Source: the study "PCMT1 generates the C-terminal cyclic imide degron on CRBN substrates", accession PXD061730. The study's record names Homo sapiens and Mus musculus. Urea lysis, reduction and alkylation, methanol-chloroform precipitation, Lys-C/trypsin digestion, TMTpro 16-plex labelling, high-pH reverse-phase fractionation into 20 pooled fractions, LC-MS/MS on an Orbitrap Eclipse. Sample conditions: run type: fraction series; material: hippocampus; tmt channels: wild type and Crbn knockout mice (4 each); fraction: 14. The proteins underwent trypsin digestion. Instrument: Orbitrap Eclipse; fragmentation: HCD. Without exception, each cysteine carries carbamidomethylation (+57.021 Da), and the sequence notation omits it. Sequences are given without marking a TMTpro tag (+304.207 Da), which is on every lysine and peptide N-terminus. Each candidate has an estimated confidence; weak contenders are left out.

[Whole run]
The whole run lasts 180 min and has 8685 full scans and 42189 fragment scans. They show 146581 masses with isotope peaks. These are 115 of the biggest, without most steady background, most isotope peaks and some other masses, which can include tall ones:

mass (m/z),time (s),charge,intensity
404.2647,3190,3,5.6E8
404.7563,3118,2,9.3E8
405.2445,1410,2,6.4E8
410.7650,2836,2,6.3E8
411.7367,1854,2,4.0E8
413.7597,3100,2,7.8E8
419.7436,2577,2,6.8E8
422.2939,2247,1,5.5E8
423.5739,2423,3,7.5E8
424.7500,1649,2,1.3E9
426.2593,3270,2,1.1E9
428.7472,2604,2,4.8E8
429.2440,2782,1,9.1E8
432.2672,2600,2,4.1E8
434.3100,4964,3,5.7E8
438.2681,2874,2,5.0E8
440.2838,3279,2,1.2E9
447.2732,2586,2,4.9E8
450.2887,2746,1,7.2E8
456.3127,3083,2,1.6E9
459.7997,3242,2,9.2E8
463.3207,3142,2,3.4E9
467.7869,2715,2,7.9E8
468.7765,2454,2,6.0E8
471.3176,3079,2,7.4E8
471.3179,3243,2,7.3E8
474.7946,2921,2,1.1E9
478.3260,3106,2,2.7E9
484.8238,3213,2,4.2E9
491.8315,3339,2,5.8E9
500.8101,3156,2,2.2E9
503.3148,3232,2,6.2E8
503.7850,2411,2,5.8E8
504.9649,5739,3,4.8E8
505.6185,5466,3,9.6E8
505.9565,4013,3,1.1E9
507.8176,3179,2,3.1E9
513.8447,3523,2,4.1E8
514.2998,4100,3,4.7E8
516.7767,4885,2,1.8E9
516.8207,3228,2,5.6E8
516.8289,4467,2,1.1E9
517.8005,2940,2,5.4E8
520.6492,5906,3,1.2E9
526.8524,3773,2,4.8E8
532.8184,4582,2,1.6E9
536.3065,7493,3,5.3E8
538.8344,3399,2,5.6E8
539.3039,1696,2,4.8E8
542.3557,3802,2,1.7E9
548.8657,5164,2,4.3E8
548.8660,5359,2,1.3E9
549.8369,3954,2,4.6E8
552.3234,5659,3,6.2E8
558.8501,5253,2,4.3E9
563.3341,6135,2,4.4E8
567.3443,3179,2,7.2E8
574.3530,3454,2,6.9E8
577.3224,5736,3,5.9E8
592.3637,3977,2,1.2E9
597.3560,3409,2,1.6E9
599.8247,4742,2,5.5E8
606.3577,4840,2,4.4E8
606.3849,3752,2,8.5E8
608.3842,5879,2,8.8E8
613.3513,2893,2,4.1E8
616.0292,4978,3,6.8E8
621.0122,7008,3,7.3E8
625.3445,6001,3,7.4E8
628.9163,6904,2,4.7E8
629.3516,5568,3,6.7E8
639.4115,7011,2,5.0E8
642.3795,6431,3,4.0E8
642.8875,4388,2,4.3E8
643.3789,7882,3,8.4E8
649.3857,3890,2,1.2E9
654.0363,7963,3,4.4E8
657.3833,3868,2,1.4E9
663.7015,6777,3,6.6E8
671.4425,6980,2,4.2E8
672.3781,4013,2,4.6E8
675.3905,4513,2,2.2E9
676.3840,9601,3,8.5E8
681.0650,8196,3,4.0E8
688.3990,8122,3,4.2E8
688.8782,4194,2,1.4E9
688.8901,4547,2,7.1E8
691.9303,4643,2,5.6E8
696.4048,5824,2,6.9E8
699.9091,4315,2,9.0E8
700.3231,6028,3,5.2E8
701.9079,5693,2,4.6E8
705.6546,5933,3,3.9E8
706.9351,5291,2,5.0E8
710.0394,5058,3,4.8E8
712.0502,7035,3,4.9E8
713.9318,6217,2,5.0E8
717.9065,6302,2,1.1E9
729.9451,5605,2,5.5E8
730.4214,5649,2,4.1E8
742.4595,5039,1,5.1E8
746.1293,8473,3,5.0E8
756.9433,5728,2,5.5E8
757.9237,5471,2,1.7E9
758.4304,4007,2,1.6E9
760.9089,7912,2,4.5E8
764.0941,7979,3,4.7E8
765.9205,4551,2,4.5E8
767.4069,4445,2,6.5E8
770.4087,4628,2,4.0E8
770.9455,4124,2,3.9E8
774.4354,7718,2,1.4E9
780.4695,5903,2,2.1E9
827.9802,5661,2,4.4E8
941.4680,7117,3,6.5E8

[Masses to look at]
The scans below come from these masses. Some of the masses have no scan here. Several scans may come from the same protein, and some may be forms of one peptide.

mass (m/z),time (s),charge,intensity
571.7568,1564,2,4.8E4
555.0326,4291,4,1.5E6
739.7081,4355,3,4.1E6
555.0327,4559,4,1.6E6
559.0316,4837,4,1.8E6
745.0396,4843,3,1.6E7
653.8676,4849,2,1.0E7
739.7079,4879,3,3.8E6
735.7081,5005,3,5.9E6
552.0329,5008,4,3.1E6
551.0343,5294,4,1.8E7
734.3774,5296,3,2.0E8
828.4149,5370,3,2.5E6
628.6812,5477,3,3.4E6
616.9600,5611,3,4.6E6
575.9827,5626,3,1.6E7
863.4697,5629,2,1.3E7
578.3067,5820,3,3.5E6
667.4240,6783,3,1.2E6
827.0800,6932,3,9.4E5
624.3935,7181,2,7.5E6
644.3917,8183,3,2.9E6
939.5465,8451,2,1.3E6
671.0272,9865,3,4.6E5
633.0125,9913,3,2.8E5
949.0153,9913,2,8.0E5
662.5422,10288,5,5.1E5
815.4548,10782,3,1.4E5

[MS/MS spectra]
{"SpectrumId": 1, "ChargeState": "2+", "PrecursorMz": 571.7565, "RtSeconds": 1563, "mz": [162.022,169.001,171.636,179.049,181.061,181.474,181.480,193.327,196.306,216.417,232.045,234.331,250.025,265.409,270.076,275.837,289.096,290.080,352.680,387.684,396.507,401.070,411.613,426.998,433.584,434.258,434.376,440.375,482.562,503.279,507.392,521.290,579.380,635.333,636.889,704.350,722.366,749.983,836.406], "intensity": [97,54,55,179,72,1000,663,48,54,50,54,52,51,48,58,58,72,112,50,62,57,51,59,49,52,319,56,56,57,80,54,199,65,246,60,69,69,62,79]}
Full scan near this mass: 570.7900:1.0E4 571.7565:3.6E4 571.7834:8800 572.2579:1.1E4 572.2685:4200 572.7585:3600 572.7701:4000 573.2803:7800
Rank 1: ESNSNQC (prob. 0.99)
Protein: Excitatory amino acid transporter 2 (Slc1a2, P43006)
Peak assignments: y1 = 179.049 | b1 = 434.258 | b2 = 521.290 | b3 = 635.333 | b4 = 722.366 | b5 = 836.406 | y2-18 = 289.096 | y2-17 = 290.080 | b2-18 = 503.279 | b4-18 = 704.350

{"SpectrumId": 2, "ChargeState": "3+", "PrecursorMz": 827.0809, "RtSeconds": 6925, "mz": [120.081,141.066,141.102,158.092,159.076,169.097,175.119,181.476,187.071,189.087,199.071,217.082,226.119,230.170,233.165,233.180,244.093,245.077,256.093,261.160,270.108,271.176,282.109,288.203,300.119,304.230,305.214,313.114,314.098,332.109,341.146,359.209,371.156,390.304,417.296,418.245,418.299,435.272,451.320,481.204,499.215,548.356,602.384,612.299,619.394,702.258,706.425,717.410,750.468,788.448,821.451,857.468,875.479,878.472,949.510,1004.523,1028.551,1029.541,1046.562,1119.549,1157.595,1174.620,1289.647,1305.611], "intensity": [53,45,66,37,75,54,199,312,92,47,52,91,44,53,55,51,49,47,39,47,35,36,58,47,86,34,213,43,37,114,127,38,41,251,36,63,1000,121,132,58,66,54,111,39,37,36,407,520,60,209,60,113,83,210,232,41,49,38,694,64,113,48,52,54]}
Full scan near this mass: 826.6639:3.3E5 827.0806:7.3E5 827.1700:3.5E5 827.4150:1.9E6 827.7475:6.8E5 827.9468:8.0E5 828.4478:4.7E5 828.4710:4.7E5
Rank 1: LPSDASEDADQPAGDSAIFLR (prob. 0.99)
Protein: Coiled-coil domain-containing protein 22 (Ccdc22, Q9JIG7)
Peak assignments: y1 = 175.119 | y2 = 288.203 | y3 = 435.272 | y4 = 548.356 | y5 = 619.394 | y6 = 706.425 | y7 = 821.451 | y8 = 878.472 | y9 = 949.510 | y10 = 1046.562 | y11 = 1174.620 | y12 = 1289.647 | b1 = 418.299 | b3 = 602.384 | b4 = 717.410 | b5 = 788.448 | b6 = 875.479 | b7 = 1004.523 | b8 = 1119.549 | b10 = 1305.611 | y1-17 = 158.092 | y2-17 = 271.176 | y3-17 = 418.245 | y10-18 = 1028.551 | y10-17 = 1029.541 | y11-17 = 1157.595 | b6-18 = 857.468 | a1 = 390.304 | int. AS-18 = 141.066 | int. PA-28 = 141.102 | int. AS = 159.076 | int. PA = 169.097 | int. DA = 187.071 | int. SE-28 = 189.087 | int. SE-18 = 199.071 | int. SE = 217.082 | int. QP = 226.119 | int. IF-28 = 233.165 | int. DQ = 244.093 | int. ED = 245.077 | int. IF = 261.160 | int. PSD-18 = 282.109 | int. PSD = 300.119 | int. SED-18 = 314.098 | int. SED = 332.109 | int. DQP = 341.146 | int. PSDA = 371.156 | int. PAGDSA = 499.215 | imm F = 120.081 | tag ion = 305.214

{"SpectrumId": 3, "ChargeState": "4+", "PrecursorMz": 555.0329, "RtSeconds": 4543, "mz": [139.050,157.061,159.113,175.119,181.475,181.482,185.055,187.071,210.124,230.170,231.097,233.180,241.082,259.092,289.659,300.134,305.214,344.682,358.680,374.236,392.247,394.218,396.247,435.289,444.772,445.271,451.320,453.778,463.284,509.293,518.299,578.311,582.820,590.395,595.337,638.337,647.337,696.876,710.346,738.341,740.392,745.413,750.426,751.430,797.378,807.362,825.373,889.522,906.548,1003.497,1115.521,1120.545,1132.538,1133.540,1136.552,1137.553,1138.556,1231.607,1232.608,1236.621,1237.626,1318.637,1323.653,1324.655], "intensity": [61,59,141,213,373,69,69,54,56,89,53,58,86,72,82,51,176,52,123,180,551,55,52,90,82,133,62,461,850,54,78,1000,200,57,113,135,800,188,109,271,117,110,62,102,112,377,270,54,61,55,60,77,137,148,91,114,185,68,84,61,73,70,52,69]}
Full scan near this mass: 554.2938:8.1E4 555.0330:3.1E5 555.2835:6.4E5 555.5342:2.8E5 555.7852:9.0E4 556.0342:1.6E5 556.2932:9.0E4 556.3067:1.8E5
Rank 1: SADCSVEEEPW[Oxidation]KR (prob. 0.60); else SADCSVEEEP[Oxidation]WKR (prob. 0.10)
Protein: Excitatory amino acid transporter 2 (Slc1a2, P43006), if the peptide is right
Peak assignments, taking the likeliest candidate: y1 = 175.119 | y4 = 906.548 | y4^2 = 453.778 | y5^2 = 518.299 | y6^2 = 582.820 | y7^2 = 647.337 | y8^2 = 696.876 | y9^2 = 740.392 | b1 = 392.247 | b2 = 463.284 | b3 = 578.311 | b4 = 738.341 | b5 = 825.373 | y2-17 = 590.395 | y4-17 = 889.522 | y5-18^2 = 509.293 | y7-18^2 = 638.337 | b2-18 = 445.271 | b5-18 = 807.362 | a2 = 435.289 | a4 = 710.346 | a5 = 797.378 | int. AD = 187.071 | int. EE-28 = 231.097 | int. EE-18 = 241.082 | int. EE = 259.092 | int. PW[Oxidation] = 300.134 | tag ion = 305.214

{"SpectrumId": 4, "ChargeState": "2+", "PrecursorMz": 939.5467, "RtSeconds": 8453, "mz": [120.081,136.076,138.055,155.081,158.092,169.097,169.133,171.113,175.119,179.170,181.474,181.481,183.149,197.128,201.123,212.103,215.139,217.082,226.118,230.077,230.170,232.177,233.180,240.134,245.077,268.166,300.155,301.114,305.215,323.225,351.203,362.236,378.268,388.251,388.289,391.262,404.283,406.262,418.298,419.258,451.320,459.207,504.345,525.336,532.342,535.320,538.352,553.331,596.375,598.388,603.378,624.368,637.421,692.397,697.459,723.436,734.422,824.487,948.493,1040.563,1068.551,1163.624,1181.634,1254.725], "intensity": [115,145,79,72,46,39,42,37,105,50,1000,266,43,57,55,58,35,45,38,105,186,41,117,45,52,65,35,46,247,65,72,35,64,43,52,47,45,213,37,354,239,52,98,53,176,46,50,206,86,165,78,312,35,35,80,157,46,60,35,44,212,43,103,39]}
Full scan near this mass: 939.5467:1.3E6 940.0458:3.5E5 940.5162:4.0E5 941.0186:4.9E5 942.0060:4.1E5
Rank 1: TFAVTDELVFK (prob. 0.99)
Protein: Coiled-coil domain-containing protein 22 (Ccdc22, Q9JIG7)
Peak assignments: y1 = 451.320 | y2 = 598.388 | y3 = 697.459 | y8 = 1254.725 | b1 = 406.262 | b2 = 553.331 | b3 = 624.368 | b4 = 723.436 | b5 = 824.487 | b7 = 1068.551 | b8 = 1181.634 | b2-18 = 535.320 | b8-18 = 1163.624 | a1 = 378.268 | a2 = 525.336 | a3 = 596.375 | a7 = 1040.563 | int. TDEL = 459.207 | imm F = 120.081 | tag ion = 305.215

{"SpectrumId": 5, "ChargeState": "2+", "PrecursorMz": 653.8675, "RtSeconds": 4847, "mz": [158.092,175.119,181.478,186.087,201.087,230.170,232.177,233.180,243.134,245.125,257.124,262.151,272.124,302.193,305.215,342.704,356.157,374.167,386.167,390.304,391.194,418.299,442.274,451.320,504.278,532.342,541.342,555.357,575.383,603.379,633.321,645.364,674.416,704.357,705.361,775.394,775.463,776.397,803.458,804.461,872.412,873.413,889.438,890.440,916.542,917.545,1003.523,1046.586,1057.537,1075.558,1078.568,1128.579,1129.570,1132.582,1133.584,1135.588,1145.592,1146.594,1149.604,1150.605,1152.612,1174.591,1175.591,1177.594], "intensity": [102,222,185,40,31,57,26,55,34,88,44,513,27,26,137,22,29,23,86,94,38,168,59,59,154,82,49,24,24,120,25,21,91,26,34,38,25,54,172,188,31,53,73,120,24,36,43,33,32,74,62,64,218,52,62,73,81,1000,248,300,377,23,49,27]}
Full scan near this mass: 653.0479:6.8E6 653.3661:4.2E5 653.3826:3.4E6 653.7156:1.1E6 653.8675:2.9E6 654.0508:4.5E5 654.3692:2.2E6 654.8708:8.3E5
Rank 1: INAAEIESR (prob. 0.99)
Protein: Tyrosine-protein phosphatase non-receptor type 11 (Ptpn11, P35235)
Peak assignments: y1 = 175.119 | y2 = 262.151 | y3 = 391.194 | y4 = 504.278 | y5 = 633.321 | y6 = 704.357 | y7 = 775.394 | y8 = 889.438 | b1 = 418.299 | b2 = 532.342 | b3 = 603.379 | b4 = 674.416 | b5 = 803.458 | b6 = 916.542 | y1-17 = 158.092 | y2-17 = 245.125 | y3-17 = 374.167 | y8-17 = 872.412 | a1 = 390.304 | a3 = 575.383 | a5 = 775.463 | int. NAA = 257.124 | int. AAE = 272.124 | int. NAAE = 386.167 | tag ion = 305.215

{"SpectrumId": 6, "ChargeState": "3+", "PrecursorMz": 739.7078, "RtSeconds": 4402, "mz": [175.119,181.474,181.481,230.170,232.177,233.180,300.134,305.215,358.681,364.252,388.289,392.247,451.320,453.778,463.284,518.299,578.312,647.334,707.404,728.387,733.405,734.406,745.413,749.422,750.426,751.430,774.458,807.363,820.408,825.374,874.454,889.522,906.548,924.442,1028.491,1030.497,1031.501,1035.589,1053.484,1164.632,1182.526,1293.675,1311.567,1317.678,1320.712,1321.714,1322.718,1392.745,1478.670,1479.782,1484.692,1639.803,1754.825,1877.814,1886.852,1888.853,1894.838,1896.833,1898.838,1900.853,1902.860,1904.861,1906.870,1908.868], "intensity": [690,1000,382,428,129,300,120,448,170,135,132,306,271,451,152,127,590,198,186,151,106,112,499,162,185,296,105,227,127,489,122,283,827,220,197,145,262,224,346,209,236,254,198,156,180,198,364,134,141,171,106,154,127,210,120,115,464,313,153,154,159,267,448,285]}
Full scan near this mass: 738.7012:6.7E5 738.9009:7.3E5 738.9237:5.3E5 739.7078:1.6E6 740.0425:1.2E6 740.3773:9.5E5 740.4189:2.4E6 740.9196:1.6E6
Rank 1: SADCSVEEEPW[Oxidation]KR (prob. 0.60); else SADCSVEEEP[Oxidation]WKR (prob. 0.10)
Protein: Excitatory amino acid transporter 2 (Slc1a2, P43006), if the peptide is right
Peak assignments, taking the likeliest candidate: y1 = 175.119 | y4 = 906.548 | y4^2 = 453.778 | y5 = 1035.589 | y5^2 = 518.299 | y6 = 1164.632 | y7 = 1293.675 | y8 = 1392.745 | y9 = 1479.782 | y10 = 1639.803 | y10^2 = 820.408 | y11 = 1754.825 | b1 = 392.247 | b2 = 463.284 | b3 = 578.312 | b5 = 825.374 | b6 = 924.442 | b7 = 1053.484 | b8 = 1182.526 | b9 = 1311.567 | y4-17 = 889.522 | b5-18 = 807.363 | a1 = 364.252 | int. PW[Oxidation] = 300.134 | tag ion = 305.215

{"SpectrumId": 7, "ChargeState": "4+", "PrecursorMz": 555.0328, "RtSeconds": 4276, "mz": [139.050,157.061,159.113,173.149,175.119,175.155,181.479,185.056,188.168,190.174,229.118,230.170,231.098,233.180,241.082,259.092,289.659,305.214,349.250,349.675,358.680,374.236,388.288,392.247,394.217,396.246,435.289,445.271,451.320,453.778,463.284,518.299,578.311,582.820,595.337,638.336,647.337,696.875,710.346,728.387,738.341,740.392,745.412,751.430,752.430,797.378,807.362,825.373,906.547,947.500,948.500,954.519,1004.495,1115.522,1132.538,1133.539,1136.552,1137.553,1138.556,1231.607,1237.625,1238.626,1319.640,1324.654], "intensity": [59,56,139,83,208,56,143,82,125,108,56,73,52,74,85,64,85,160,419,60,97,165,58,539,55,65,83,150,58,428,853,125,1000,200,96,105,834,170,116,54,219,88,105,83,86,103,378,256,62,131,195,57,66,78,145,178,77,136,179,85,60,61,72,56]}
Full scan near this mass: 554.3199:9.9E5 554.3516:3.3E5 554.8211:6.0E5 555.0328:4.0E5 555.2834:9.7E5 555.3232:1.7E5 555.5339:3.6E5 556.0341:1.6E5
Rank 1: SADCSVEEEPW[Oxidation]KR (prob. 0.60); else SADCSVEEEP[Oxidation]WKR (prob. 0.10)
Protein: Excitatory amino acid transporter 2 (Slc1a2, P43006), if the peptide is right
Peak assignments, taking the likeliest candidate: y1 = 175.119 | y4 = 906.547 | y4^2 = 453.778 | y5^2 = 518.299 | y6^2 = 582.820 | y7^2 = 647.337 | y8^2 = 696.875 | y9^2 = 740.392 | b1 = 392.247 | b2 = 463.284 | b3 = 578.311 | b4 = 738.341 | b5 = 825.373 | y7-18^2 = 638.336 | b2-18 = 445.271 | b5-18 = 807.362 | a2 = 435.289 | a4 = 710.346 | a5 = 797.378 | int. VE = 229.118 | int. EE-28 = 231.098 | int. EE-18 = 241.082 | int. EE = 259.092 | tag ion = 305.214

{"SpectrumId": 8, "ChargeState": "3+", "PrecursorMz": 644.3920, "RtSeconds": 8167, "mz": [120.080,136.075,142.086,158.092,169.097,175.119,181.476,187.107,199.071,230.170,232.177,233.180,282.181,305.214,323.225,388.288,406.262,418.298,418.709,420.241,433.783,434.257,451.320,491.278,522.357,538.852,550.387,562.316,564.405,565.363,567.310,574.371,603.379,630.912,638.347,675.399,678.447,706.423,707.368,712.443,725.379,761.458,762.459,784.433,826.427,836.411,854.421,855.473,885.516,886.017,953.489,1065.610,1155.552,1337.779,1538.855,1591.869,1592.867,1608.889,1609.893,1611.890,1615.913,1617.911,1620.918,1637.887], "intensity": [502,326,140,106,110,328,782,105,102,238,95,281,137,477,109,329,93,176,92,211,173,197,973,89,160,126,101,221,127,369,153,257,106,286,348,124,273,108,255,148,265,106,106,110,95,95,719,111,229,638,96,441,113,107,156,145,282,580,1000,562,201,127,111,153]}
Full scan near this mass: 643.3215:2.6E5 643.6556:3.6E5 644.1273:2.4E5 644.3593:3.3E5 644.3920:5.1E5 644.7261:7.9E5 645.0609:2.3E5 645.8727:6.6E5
Rank 1: EKPLALYVFSR (prob. 0.99)
Protein: Aldehyde dehydrogenase family 3 member A2 (Aldh3a2, P47740)
Peak assignments: y1 = 175.119 | y6 = 784.433 | y7 = 855.473 | y9 = 1065.610 | b1 = 434.257 | b2^2 = 433.783 | b4^2 = 538.852 | b5^2 = 574.371 | b6^2 = 630.912 | b7^2 = 712.443 | y1-17 = 158.092 | b5-18^2 = 565.363 | a1 = 406.262 | int. PLA = 282.181 | imm F = 120.080 | imm Y = 136.075 | tag ion = 305.214

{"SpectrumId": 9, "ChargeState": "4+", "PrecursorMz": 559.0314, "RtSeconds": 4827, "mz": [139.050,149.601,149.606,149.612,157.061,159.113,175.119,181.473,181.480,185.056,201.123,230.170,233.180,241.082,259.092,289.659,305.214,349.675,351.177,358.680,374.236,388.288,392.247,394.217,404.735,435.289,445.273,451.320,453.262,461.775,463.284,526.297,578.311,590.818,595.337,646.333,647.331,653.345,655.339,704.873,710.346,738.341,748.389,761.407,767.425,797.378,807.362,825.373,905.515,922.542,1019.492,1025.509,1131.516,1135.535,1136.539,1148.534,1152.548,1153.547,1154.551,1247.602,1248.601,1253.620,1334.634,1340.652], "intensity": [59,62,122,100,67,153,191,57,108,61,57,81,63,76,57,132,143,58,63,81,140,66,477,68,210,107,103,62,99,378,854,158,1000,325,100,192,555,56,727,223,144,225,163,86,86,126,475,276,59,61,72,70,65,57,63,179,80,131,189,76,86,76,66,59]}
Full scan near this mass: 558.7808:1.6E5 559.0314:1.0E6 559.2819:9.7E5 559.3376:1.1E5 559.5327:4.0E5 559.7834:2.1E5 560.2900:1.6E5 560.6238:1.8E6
Rank 1: SADCSVEEEPW[Dioxidation]KR (prob. 0.90)
Protein: Excitatory amino acid transporter 2 (Slc1a2, P43006)
Peak assignments: y1 = 175.119 | y4 = 922.542 | y4^2 = 461.775 | y5^2 = 526.297 | y6^2 = 590.818 | y6^3 = 394.217 | y7^2 = 655.339 | y8^2 = 704.873 | y9^2 = 748.389 | b1 = 392.247 | b2 = 463.284 | b3 = 578.311 | b4 = 738.341 | b5 = 825.373 | y3-17^2 = 404.735 | y4-17 = 905.515 | y4-17^2 = 453.262 | y7-18^2 = 646.333 | b2-18 = 445.273 | b5-18 = 807.362 | a2 = 435.289 | a4 = 710.346 | a5 = 797.378 | int. EE-18 = 241.082 | int. EE = 259.092 | tag ion = 305.214

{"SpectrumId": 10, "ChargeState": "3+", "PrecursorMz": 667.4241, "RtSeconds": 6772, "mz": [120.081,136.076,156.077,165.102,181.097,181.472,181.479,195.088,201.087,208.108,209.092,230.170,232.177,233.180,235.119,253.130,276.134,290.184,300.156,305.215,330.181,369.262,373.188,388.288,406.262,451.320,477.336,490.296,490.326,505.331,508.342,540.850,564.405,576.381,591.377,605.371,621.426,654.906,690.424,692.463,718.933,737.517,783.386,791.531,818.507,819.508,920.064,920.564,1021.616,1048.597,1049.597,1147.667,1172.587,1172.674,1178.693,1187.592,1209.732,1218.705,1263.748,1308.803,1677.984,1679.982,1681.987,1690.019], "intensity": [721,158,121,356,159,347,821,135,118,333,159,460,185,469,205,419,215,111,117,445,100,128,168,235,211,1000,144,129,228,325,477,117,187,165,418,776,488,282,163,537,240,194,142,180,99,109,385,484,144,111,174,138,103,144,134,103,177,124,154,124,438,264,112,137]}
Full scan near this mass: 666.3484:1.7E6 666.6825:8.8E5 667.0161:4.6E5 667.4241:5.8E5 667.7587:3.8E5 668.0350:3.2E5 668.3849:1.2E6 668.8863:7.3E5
Rank 1: KIETEVAGLK (prob. 0.99)
Protein: Mitochondrial calcium uniporter regulator 1 (Mcur1, Q9CXD6)
Peak assignments: y1 = 451.320 | y2 = 564.405 | y3 = 621.426 | y4 = 692.463 | y5 = 791.531 | y7 = 1021.616 | y9 = 1263.748 | b1 = 737.517 | b1^2 = 369.262 | b3^2 = 490.326 | b4^2 = 540.850 | b5 = 1209.732 | b5^2 = 605.371 | b6 = 1308.803 | b6^2 = 654.906 | b7^2 = 690.424 | b8^2 = 718.933 | int. EVA = 300.156 | tag ion = 305.215

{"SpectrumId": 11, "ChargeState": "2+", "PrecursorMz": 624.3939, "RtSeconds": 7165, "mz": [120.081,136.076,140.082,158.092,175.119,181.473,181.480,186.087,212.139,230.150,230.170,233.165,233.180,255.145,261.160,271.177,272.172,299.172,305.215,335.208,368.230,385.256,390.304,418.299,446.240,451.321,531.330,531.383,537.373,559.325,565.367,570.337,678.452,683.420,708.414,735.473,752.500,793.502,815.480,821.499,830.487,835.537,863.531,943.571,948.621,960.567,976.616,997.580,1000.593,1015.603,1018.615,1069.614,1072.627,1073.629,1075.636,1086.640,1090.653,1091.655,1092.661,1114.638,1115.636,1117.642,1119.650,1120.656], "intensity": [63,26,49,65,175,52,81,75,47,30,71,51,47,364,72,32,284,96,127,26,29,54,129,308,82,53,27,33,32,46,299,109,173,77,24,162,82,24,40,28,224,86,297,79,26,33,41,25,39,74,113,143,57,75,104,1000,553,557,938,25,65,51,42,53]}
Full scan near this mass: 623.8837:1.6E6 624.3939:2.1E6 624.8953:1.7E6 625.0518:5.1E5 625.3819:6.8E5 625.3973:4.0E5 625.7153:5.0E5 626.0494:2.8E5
Rank 1: LFIGQIPR (prob. 0.99)
Protein: CUGBP Elav-like family member 4 (Celf4, Q7TSY6)
Peak assignments: y1 = 175.119 | y2 = 272.172 | y3 = 385.256 | y5 = 570.337 | y6 = 683.420 | y7 = 830.487 | b1 = 418.299 | b2 = 565.367 | b3 = 678.452 | b4 = 735.473 | b5 = 863.531 | b6 = 976.616 | y1-17 = 158.092 | y2-17 = 255.145 | y3-17 = 368.230 | a1 = 390.304 | a2 = 537.373 | a5 = 835.537 | a6 = 948.621 | int. IGQ = 299.172 | int. FIGQ = 446.240 | imm F = 120.081 | tag ion = 305.215

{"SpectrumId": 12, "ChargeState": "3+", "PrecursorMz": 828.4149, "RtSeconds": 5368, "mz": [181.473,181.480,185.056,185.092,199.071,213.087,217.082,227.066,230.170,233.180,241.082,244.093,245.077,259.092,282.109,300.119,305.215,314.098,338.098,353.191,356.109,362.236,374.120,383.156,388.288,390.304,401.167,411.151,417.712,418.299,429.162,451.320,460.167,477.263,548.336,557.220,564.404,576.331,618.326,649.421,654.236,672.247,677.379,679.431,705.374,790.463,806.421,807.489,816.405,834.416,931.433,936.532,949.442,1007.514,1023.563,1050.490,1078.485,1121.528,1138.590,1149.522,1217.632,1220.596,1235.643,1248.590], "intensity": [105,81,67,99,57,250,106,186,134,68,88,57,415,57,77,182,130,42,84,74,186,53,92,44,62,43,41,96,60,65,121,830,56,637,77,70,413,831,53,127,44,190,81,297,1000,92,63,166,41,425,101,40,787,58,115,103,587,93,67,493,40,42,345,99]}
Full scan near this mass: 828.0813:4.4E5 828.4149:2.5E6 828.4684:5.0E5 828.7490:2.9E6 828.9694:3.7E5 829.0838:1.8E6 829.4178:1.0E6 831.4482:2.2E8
Rank 1: GDVEEDEAVPDSEQDIK (prob. 0.99)
Protein: Transportin-2 (Tnpo2, Q99LG2)
Peak assignments: y1 = 451.320 | y2 = 564.404 | y3 = 679.431 | y4 = 807.489 | y5 = 936.532 | y6 = 1023.563 | y7 = 1138.590 | y8 = 1235.643 | y8^2 = 618.326 | b1 = 362.236 | b2 = 477.263 | b3 = 576.331 | b4 = 705.374 | b5 = 834.416 | b6 = 949.442 | b7 = 1078.485 | b8 = 1149.522 | b9 = 1248.590 | y4-17 = 790.463 | y8-18 = 1217.632 | b5-18 = 816.405 | b6-18 = 931.433 | a3 = 548.336 | a4 = 677.379 | a5 = 806.421 | a7 = 1050.490 | a8 = 1121.528 | a9 = 1220.596 | int. PD-28 = 185.092 | int. SE-18 = 199.071 | int. PD = 213.087 | int. SE = 217.082 | int. ED-18 = 227.066 | int. EE-18 = 241.082 | int. QD = 244.093 | int. ED = 245.077 | int. EE = 259.092 | int. PDS-18 = 282.109 | int. PDS = 300.119 | int. EED-18 = 356.109 | int. EED = 374.120 | int. PDSE = 429.162 | int. DSEQ = 460.167 | int. PDSEQ = 557.220 | int. PDSEQD = 672.247 | tag ion = 305.215

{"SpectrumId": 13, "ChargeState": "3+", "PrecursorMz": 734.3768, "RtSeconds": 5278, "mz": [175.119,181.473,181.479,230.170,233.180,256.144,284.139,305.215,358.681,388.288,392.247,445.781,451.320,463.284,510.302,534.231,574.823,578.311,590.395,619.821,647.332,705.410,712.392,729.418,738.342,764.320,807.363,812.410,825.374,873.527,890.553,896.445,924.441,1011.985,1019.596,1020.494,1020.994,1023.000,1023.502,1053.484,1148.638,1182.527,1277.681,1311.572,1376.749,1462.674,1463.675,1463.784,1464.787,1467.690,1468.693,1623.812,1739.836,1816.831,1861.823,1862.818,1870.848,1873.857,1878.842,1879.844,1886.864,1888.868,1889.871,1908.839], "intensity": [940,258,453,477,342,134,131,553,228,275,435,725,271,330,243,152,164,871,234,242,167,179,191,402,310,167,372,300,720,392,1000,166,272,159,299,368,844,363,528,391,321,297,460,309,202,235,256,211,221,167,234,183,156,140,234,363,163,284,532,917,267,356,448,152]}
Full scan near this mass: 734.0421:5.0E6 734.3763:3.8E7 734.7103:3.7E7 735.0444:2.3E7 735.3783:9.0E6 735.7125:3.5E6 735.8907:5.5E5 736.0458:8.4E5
Relative to scan 9, the neutral mass is about 31.99 Da lighter. The peaks in common include that scan's b1, b2, b3, b4, b5 and y1. Moved by the same mass, divided by the ion's charge: scan 9's y4 to 890.553, y4^2 to 445.781, y5^2 to 510.302, y6^2 to 574.823.
Rank 1: SADCSVEEEPWKR (prob. 0.99)
Protein: Excitatory amino acid transporter 2 (Slc1a2, P43006)
Peak assignments: y1 = 175.119 | y4 = 890.553 | y4^2 = 445.781 | y5 = 1019.596 | y5^2 = 510.302 | y6 = 1148.638 | y6^2 = 574.823 | y7 = 1277.681 | y8 = 1376.749 | y9 = 1463.784 | y10 = 1623.812 | y10^2 = 812.410 | b1 = 392.247 | b2 = 463.284 | b3 = 578.311 | b4 = 738.342 | b5 = 825.374 | b6 = 924.441 | b7 = 1053.484 | b8 = 1182.527 | b9 = 1311.572 | y2-17 = 590.395 | y4-17 = 873.527 | y12-18^2 = 896.445 | b5-18 = 807.363 | int. PW-28 = 256.144 | int. PW = 284.139 | tag ion = 305.215 | y9 M+1 = 1464.787

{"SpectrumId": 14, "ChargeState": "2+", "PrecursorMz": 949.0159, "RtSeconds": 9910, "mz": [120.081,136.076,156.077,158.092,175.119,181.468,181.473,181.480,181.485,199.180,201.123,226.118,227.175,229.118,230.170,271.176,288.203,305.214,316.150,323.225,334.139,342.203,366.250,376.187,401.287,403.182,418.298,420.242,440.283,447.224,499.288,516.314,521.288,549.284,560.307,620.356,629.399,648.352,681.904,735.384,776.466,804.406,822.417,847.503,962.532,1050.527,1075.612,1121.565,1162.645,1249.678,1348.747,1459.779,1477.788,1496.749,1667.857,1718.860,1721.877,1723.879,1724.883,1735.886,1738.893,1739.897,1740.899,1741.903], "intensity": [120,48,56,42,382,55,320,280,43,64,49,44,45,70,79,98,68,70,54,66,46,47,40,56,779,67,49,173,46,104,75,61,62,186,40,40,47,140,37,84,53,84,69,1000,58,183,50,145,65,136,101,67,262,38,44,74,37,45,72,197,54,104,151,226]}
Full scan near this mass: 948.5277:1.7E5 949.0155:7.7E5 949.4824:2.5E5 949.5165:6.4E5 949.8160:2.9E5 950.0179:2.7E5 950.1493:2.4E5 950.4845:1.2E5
Rank 1: DEVSSLDAFLDLIR (prob. 0.99)
Protein: Excitatory amino acid transporter 2 (Slc1a2, P43006)
Peak assignments: y1 = 175.119 | y2 = 288.203 | y3 = 401.287 | y4 = 516.314 | y5 = 629.399 | y6 = 776.466 | y7 = 847.503 | y8 = 962.532 | y9 = 1075.612 | y10 = 1162.645 | y11 = 1249.678 | y12 = 1348.747 | y13 = 1477.788 | b1 = 420.242 | b2 = 549.284 | b3 = 648.352 | b4 = 735.384 | b5 = 822.417 | b7 = 1050.527 | b8 = 1121.565 | b11 = 1496.749 | y1-17 = 158.092 | y2-17 = 271.176 | y4-17 = 499.288 | y13-18 = 1459.779 | b5-18 = 804.406 | a2 = 521.288 | a3 = 620.356 | int. LI-28 = 199.180 | int. SL = 201.123 | int. LI = 227.175 | int. EV = 229.118 | int. EVS = 316.150 | int. DAF = 334.139 | int. LDL = 342.203 | int. FLD = 376.187 | int. EVSS = 403.182 | int. LDAF = 447.224 | imm F = 120.081 | tag ion = 305.214

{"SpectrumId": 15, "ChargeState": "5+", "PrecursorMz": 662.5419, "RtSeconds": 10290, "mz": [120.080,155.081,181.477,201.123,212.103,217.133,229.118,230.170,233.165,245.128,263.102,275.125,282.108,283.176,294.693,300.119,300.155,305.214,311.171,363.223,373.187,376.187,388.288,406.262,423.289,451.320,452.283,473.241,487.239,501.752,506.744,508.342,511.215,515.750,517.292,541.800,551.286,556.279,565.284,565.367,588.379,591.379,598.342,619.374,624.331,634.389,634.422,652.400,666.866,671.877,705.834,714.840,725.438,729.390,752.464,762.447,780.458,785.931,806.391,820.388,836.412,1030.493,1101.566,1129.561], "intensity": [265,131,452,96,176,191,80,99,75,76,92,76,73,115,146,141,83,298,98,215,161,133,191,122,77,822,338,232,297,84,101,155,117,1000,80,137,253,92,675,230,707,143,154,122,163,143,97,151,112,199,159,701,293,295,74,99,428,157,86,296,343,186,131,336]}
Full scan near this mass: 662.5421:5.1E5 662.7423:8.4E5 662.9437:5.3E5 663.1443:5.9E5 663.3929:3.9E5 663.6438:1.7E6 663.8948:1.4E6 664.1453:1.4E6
Rank 1: TW[Dioxidation]PDHGVPSDPGGVLDFLEEVHHK (prob. 0.90)
Protein: Tyrosine-protein phosphatase non-receptor type 11 (Ptpn11, P35235)
Peak assignments: y1 = 451.320 | y2 = 588.379 | y2^2 = 294.693 | y3 = 725.438 | y3^2 = 363.223 | y6^2 = 541.800 | y7^2 = 598.342 | y8^2 = 671.877 | y9^2 = 729.390 | y10^2 = 785.931 | b1 = 406.262 | b2 = 624.331 | b4 = 836.412 | b5^2 = 487.239 | b6 = 1030.493 | b6^2 = 515.750 | b7 = 1129.561 | b7^2 = 565.284 | b10^2 = 714.840 | b13^2 = 820.388 | b6-18^2 = 506.744 | b7-18^2 = 556.279 | b10-18^2 = 705.834 | a7 = 1101.566 | int. PG = 155.081 | int. LD-28 = 201.123 | int. PGG = 212.103 | int. LD = 229.118 | int. DF = 263.102 | int. HH = 275.125 | int. PSD-18 = 282.108 | int. PSD = 300.119 | int. PGGV = 311.171 | int. LDF = 376.187 | int. PSDPGG = 511.215 | imm F = 120.080 | tag ion = 305.214

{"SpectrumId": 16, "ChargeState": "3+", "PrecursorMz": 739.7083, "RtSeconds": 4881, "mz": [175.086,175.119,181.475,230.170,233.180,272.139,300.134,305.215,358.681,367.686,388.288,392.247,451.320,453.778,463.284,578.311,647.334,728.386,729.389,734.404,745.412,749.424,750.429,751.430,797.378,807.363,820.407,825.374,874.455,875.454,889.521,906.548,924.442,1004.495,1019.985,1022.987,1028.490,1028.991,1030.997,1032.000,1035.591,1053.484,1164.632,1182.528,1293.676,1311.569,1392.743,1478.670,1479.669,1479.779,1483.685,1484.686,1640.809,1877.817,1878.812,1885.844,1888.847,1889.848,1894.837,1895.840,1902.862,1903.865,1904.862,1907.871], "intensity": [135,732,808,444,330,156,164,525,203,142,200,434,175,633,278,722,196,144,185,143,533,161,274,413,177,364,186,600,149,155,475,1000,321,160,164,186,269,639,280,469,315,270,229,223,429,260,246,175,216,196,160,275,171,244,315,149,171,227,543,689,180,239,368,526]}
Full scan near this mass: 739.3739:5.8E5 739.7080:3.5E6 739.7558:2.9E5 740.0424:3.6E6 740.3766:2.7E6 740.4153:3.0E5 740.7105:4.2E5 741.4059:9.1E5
Against scan 13, the neutral mass is about 15.99 Da heavier. Recurring here: scan 13's b2, b3, b5, b6, b7, b8, b9 and y1. Moved by the same mass, divided by the ion's charge: scan 13's y4 to 906.548, y4^2 to 453.778, y5 to 1035.591, y6 to 1164.632, y7 to 1293.676.
Rank 1: SADCSVEEEPW[Oxidation]KR (prob. 0.60); else SADCSVEEEP[Oxidation]WKR (prob. 0.10)
Protein: Excitatory amino acid transporter 2 (Slc1a2, P43006), if the peptide is right
Peak assignments, taking the likeliest candidate: y1 = 175.119 | y4 = 906.548 | y4^2 = 453.778 | y5 = 1035.591 | y6 = 1164.632 | y7 = 1293.676 | y8 = 1392.743 | y9 = 1479.779 | y10^2 = 820.407 | b1 = 392.247 | b2 = 463.284 | b3 = 578.311 | b5 = 825.374 | b6 = 924.442 | b7 = 1053.484 | b8 = 1182.528 | b9 = 1311.569 | y4-17 = 889.521 | b5-18 = 807.363 | a5 = 797.378 | tag ion = 305.215

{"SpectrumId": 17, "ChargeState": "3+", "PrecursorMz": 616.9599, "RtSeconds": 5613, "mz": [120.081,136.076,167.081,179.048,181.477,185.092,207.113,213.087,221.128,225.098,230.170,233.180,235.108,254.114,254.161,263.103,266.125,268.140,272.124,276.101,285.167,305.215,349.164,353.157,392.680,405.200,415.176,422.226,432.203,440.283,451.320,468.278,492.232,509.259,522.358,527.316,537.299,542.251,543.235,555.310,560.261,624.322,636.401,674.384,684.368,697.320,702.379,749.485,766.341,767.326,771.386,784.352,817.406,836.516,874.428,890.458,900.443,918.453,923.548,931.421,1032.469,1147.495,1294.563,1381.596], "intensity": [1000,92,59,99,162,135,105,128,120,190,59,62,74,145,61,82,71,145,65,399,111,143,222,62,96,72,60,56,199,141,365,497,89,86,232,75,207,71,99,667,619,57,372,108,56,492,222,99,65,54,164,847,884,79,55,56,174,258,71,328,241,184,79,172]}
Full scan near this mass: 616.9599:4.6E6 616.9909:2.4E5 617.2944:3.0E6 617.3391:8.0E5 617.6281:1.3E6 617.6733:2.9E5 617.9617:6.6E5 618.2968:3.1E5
Rank 1: YSFDTFSHQRPC (prob. 0.99)
Protein: Aldehyde dehydrogenase family 3 member A2 (Aldh3a2, P47740)
Peak assignments: y1 = 179.048 | y2 = 276.101 | y3 = 432.203 | y4 = 560.261 | y5 = 697.320 | y5^2 = 349.164 | y6 = 784.352 | y6^2 = 392.680 | y7 = 931.421 | y8 = 1032.469 | y9 = 1147.495 | y10 = 1294.563 | y11 = 1381.596 | b1 = 468.278 | b2 = 555.310 | b3 = 702.379 | b4 = 817.406 | b5 = 918.453 | y3-17 = 415.176 | y4-18 = 542.251 | y4-17 = 543.235 | y4-17^2 = 272.124 | y6-18 = 766.341 | y6-17 = 767.326 | b2-18 = 537.299 | b3-18 = 684.368 | b5-18 = 900.443 | a1 = 440.283 | a2 = 527.316 | a3 = 674.384 | a5 = 890.458 | int. SF-28 = 207.113 | int. SH = 225.098 | int. SF = 235.108 | int. RP = 254.161 | int. FD = 263.103 | int. HQ = 266.125 | int. QR = 285.167 | int. SHQ = 353.157 | int. HQR = 422.226 | int. SHQR = 509.259 | imm F = 120.081 | imm Y = 136.076 | tag ion = 305.215

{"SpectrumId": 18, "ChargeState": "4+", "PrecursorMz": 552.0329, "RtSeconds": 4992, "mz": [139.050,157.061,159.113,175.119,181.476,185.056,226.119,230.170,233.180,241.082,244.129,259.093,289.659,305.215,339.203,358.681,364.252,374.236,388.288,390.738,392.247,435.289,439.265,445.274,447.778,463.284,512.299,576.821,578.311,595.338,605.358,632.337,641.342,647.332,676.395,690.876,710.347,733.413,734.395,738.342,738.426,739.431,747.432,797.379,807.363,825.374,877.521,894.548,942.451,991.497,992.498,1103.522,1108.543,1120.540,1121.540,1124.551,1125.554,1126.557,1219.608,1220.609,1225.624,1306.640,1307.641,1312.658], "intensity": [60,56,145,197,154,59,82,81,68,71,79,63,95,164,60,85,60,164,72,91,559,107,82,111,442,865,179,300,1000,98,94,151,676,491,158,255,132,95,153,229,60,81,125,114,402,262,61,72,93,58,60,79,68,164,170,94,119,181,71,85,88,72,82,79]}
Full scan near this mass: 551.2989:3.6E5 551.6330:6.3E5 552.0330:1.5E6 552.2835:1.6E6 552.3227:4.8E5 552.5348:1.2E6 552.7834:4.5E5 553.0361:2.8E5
Relative to scan 13, this peptide measures about 3.99 Da heavier. The peaks in common include that scan's b1, b2, b3, b4, b5 and y1. Shifted by that mass, divided by the ion's charge: that scan's y4 to 894.548, y4^2 to 447.778, y5^2 to 512.299, y6^2 to 576.821.
Rank 1: SADCSVEEEPW[Trp->Kynurenin]KR (prob. 0.90)
Protein: Excitatory amino acid transporter 2 (Slc1a2, P43006)
Peak assignments: y1 = 175.119 | y4 = 894.548 | y4^2 = 447.778 | y5^2 = 512.299 | y6^2 = 576.821 | y7^2 = 641.342 | y8^2 = 690.876 | y9^2 = 734.395 | b1 = 392.247 | b2 = 463.284 | b3 = 578.311 | b4 = 738.342 | b5 = 825.374 | y3-17^2 = 390.738 | y4-17 = 877.521 | y4-17^2 = 439.265 | y7-18^2 = 632.337 | b2-18 = 445.274 | b5-18 = 807.363 | a1 = 364.252 | a2 = 435.289 | a4 = 710.347 | a5 = 797.379 | int. EE-18 = 241.082 | int. EE = 259.093 | tag ion = 305.215

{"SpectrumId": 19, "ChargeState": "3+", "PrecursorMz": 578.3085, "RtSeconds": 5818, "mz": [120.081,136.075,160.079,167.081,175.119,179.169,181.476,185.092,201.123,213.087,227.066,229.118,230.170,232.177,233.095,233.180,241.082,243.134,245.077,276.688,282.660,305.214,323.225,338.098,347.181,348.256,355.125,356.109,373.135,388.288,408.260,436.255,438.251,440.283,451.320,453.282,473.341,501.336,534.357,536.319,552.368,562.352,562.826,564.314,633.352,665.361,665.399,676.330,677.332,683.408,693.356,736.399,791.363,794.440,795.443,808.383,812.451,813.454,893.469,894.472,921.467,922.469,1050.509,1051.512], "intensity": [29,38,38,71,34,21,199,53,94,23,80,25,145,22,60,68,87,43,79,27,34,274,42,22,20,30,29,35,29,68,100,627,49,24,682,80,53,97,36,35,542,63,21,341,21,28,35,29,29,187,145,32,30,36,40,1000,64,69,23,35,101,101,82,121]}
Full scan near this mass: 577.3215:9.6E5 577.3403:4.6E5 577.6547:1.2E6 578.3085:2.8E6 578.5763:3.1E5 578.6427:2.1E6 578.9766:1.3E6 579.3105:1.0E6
Rank 1: MQEDIEMTK (prob. 0.99)
Protein: Excitatory amino acid transporter 2 (Slc1a2, P43006)
Peak assignments: y1 = 451.320 | y2 = 552.368 | y2^2 = 276.688 | y3 = 683.408 | y4 = 812.451 | b1 = 436.255 | b2 = 564.314 | b3 = 693.356 | b4 = 808.383 | b5 = 921.467 | b6 = 1050.509 | y2-18 = 534.357 | y3-18 = 665.399 | y4-18 = 794.440 | b3-17 = 676.330 | b4-17 = 791.363 | a1 = 408.260 | a2 = 536.319 | a3 = 665.361 | a5 = 893.469 | int. DI-28 = 201.123 | int. ED-18 = 227.066 | int. DI = 229.118 | int. MT = 233.095 | int. IE = 243.134 | int. ED = 245.077 | int. QED-18 = 355.125 | int. QED = 373.135 | tag ion = 305.214 | b5 M+1 = 922.469

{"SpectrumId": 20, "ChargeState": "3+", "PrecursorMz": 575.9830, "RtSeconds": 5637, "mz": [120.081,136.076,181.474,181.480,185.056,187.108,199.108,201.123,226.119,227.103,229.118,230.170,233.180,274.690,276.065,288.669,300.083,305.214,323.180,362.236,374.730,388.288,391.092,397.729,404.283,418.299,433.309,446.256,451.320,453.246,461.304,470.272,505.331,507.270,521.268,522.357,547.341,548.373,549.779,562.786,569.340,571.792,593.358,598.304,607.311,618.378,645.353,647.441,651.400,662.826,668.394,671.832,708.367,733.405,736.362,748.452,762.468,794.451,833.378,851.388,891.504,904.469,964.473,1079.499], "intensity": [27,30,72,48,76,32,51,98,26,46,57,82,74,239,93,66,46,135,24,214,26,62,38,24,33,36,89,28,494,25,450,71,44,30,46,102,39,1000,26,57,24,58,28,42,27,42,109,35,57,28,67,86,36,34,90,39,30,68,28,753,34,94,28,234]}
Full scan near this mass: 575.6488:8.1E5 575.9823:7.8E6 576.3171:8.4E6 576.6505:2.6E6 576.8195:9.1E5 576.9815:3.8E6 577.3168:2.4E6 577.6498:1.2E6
Rank 1: GVDCDIDVPK (prob. 0.99)
Protein: Tyrosine-protein phosphatase non-receptor type 11 (Ptpn11, P35235)
Peak assignments: y1 = 451.320 | y2 = 548.373 | y2^2 = 274.690 | y3 = 647.441 | y4 = 762.468 | b1 = 362.236 | b2 = 461.304 | b4 = 736.362 | b5 = 851.388 | b6 = 964.473 | b7 = 1079.499 | b5-18 = 833.378 | a2 = 433.309 | a4 = 708.367 | int. DI-28 = 201.123 | int. DI = 229.118 | int. DC = 276.065 | int. DCD = 391.092 | tag ion = 305.214

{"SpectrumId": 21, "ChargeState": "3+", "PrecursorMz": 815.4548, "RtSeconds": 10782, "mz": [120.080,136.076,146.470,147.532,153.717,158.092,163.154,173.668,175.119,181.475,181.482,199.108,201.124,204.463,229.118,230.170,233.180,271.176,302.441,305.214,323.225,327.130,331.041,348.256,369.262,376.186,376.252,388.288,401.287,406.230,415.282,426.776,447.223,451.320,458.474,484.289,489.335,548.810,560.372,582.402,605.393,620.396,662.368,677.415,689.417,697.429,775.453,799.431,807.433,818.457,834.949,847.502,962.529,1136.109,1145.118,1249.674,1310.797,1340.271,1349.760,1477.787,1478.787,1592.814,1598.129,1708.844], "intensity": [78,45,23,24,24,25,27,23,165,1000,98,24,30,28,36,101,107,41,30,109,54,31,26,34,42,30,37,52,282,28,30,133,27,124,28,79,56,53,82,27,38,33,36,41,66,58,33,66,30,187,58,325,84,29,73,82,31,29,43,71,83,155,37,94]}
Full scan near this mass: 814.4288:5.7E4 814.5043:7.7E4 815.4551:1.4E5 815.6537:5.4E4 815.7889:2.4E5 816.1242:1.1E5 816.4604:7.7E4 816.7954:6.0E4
Against scan 14, this peptide measures about 547.33 Da heavier. The peaks in common include that scan's y1, y3, y7, y8, y11 and y13.
Rank 1: KN[Deamidated]DEVSSLDAFLDLIR (prob. 0.99)
Protein: Excitatory amino acid transporter 2 (Slc1a2, P43006)
Peak assignments: y1 = 175.119 | y3 = 401.287 | y7 = 847.502 | y8 = 962.529 | y11 = 1249.674 | y13 = 1477.787 | y14 = 1592.814 | b1^2 = 369.262 | b2^2 = 426.776 | b3^2 = 484.289 | b4^2 = 548.810 | b9^2 = 799.431 | b10^2 = 834.949 | y1-17 = 158.092 | y2-17 = 271.176 | int. FLD = 376.186 | int. LDAF = 447.223 | imm F = 120.080 | tag ion = 305.214 | y13 M+1 = 1478.787

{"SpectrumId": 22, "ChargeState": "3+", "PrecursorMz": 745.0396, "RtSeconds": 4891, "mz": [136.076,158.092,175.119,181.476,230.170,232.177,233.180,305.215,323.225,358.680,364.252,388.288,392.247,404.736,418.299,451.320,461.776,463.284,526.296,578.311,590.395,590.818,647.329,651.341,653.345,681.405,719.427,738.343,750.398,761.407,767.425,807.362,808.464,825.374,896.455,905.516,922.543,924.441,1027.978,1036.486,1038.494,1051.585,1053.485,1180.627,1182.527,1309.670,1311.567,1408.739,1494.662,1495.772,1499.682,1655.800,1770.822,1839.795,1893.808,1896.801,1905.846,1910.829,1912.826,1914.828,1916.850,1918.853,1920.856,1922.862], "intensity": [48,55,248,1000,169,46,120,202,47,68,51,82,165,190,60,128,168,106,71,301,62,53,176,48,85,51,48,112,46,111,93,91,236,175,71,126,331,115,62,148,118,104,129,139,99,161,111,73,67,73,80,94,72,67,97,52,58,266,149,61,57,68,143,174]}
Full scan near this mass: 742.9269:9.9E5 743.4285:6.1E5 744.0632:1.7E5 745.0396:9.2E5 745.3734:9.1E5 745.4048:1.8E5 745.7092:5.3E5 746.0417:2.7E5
Same neutral mass as scan 9, at another charge. Shared peaks include scan 9's b3, b4, b5, y1, y4, y4^2, y5^2 and y6^2.
Rank 1: SADCSVEEEPW[Dioxidation]KR (prob. 0.90)
Protein: Excitatory amino acid transporter 2 (Slc1a2, P43006)
Peak assignments: y1 = 175.119 | y4 = 922.543 | y4^2 = 461.776 | y5 = 1051.585 | y5^2 = 526.296 | y6 = 1180.627 | y6^2 = 590.818 | y7 = 1309.670 | y8 = 1408.739 | y9 = 1495.772 | y10 = 1655.800 | y11 = 1770.822 | b1 = 392.247 | b2 = 463.284 | b3 = 578.311 | b4 = 738.343 | b5 = 825.374 | b6 = 924.441 | b7 = 1053.485 | b8 = 1182.527 | b9 = 1311.567 | y1-17 = 158.092 | y2-17 = 590.395 | y3-17 = 808.464 | y3-17^2 = 404.736 | y4-17 = 905.516 | b5-18 = 807.362 | a1 = 364.252 | tag ion = 305.215

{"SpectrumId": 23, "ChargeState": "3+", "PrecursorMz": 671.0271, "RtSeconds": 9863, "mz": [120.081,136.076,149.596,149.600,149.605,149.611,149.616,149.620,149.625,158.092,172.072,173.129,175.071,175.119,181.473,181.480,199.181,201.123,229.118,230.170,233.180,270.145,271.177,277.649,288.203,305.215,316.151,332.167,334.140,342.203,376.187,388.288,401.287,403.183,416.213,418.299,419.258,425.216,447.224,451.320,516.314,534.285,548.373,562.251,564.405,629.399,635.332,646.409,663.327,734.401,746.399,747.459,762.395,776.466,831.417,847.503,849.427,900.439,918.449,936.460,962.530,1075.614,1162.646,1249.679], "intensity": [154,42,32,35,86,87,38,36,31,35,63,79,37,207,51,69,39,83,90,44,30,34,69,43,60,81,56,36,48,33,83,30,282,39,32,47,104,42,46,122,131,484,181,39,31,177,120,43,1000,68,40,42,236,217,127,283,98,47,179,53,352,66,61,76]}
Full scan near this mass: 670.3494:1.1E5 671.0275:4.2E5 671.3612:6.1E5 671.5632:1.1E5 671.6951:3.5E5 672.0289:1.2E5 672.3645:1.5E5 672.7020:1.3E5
Relative to scan 14, this peptide measures about 114.04 Da heavier. Recurring here: that scan's y4, y5, y6, y7, y8, y9, y10 and y11. Shifted by that mass: scan 14's b1 to 534.285 (b2 here), b2 to 663.327 (b3 here), b3 to 762.395 (b4 here), b4 to 849.427 (b5 here), b5 to 936.460 (b6 here).
Rank 1: NDEVSSLDAFLDLIR (prob. 0.99)
Protein: Excitatory amino acid transporter 2 (Slc1a2, P43006)
Peak assignments: y1 = 175.119 | y2 = 288.203 | y3 = 401.287 | y4 = 516.314 | y5 = 629.399 | y6 = 776.466 | y7 = 847.503 | y8 = 962.530 | y9 = 1075.614 | y10 = 1162.646 | y11 = 1249.679 | b1 = 419.258 | b2 = 534.285 | b3 = 663.327 | b4 = 762.395 | b5 = 849.427 | b6 = 936.460 | y1-17 = 158.092 | y2-17 = 271.177 | b5-18 = 831.417 | b6-18 = 918.449 | a3 = 635.332 | a4 = 734.401 | int. SL-28 = 173.129 | int. SS = 175.071 | int. SL = 201.123 | int. EV = 229.118 | int. EVS = 316.151 | int. DAF = 334.140 | int. LDL = 342.203 | int. FLD = 376.187 | int. EVSS = 403.183 | int. LDAF = 447.224 | imm F = 120.081 | tag ion = 305.215

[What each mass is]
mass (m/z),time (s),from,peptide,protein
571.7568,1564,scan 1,ESNSNQC,Slc1a2
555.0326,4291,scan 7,SADCSVEEEPW[Oxidation]KR (uncertain),"Slc1a2, if the peptide is right"
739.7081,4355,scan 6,SADCSVEEEPW[Oxidation]KR (uncertain),"Slc1a2, if the peptide is right"
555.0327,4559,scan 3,SADCSVEEEPW[Oxidation]KR (uncertain),"Slc1a2, if the peptide is right"
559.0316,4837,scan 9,SADCSVEEEPW[Dioxidation]KR,Slc1a2
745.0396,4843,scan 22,SADCSVEEEPW[Dioxidation]KR,Slc1a2
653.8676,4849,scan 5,INAAEIESR,Ptpn11
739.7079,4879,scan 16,SADCSVEEEPW[Oxidation]KR (uncertain),"Slc1a2, if the peptide is right"
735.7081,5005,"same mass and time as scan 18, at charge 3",SADCSVEEEPW[Trp->Kynurenin]KR,Slc1a2
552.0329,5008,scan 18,SADCSVEEEPW[Trp->Kynurenin]KR,Slc1a2
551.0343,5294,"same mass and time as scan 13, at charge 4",SADCSVEEEPWKR,Slc1a2
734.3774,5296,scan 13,SADCSVEEEPWKR,Slc1a2
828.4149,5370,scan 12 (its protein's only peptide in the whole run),GDVEEDEAVPDSEQDIK,Tnpo2 (rests on one peptide)
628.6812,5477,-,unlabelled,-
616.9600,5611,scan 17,YSFDTFSHQRPC,Aldh3a2
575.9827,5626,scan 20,GVDCDIDVPK,Ptpn11
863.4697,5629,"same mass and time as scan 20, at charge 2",GVDCDIDVPK,Ptpn11
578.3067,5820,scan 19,MQEDIEMTK,Slc1a2
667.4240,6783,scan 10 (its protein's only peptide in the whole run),KIETEVAGLK,Mcur1 (rests on one peptide)
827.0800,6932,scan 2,LPSDASEDADQPAGDSAIFLR,Ccdc22
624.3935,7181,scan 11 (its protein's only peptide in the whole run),LFIGQIPR,Celf4 (rests on one peptide)
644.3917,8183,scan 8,EKPLALYVFSR,Aldh3a2
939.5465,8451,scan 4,TFAVTDELVFK,Ccdc22
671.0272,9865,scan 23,NDEVSSLDAFLDLIR,Slc1a2
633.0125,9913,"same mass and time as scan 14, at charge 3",DEVSSLDAFLDLIR,Slc1a2
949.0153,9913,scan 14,DEVSSLDAFLDLIR,Slc1a2
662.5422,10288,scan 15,TW[Dioxidation]PDHGVPSDPGGVLDFLEEVHHK,Ptpn11
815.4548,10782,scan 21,KN[Deamidated]DEVSSLDAFLDLIR,Slc1a2

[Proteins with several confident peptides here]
- Scans 1, 9, 13, 14, 18, 19, 21, 22 and 23: 6 peptides of Excitatory amino acid transporter 2 (Slc1a2, P43006). These scans cover residues 158-173, 509-517, 529-535 and 558-570 of its 572 residues. Scans 3, 6, 7 and 16 may belong here too.
- Scans 2 and 4: 2 peptides of Coiled-coil domain-containing protein 22 (Ccdc22, Q9JIG7). These scans cover residues 108-128 and 535-545 of its 627 residues.
- Scans 5, 15 and 20: 3 peptides of Tyrosine-protein phosphatase non-receptor type 11 (Ptpn11, P35235). These scans cover residues 221-229, 422-445 and 483-492 of its 593 residues.
- Scans 8 and 17: 2 peptides of Aldehyde dehydrogenase family 3 member A2 (Aldh3a2, P47740). These scans cover residues 356-366 and 414-425 of its 484 residues.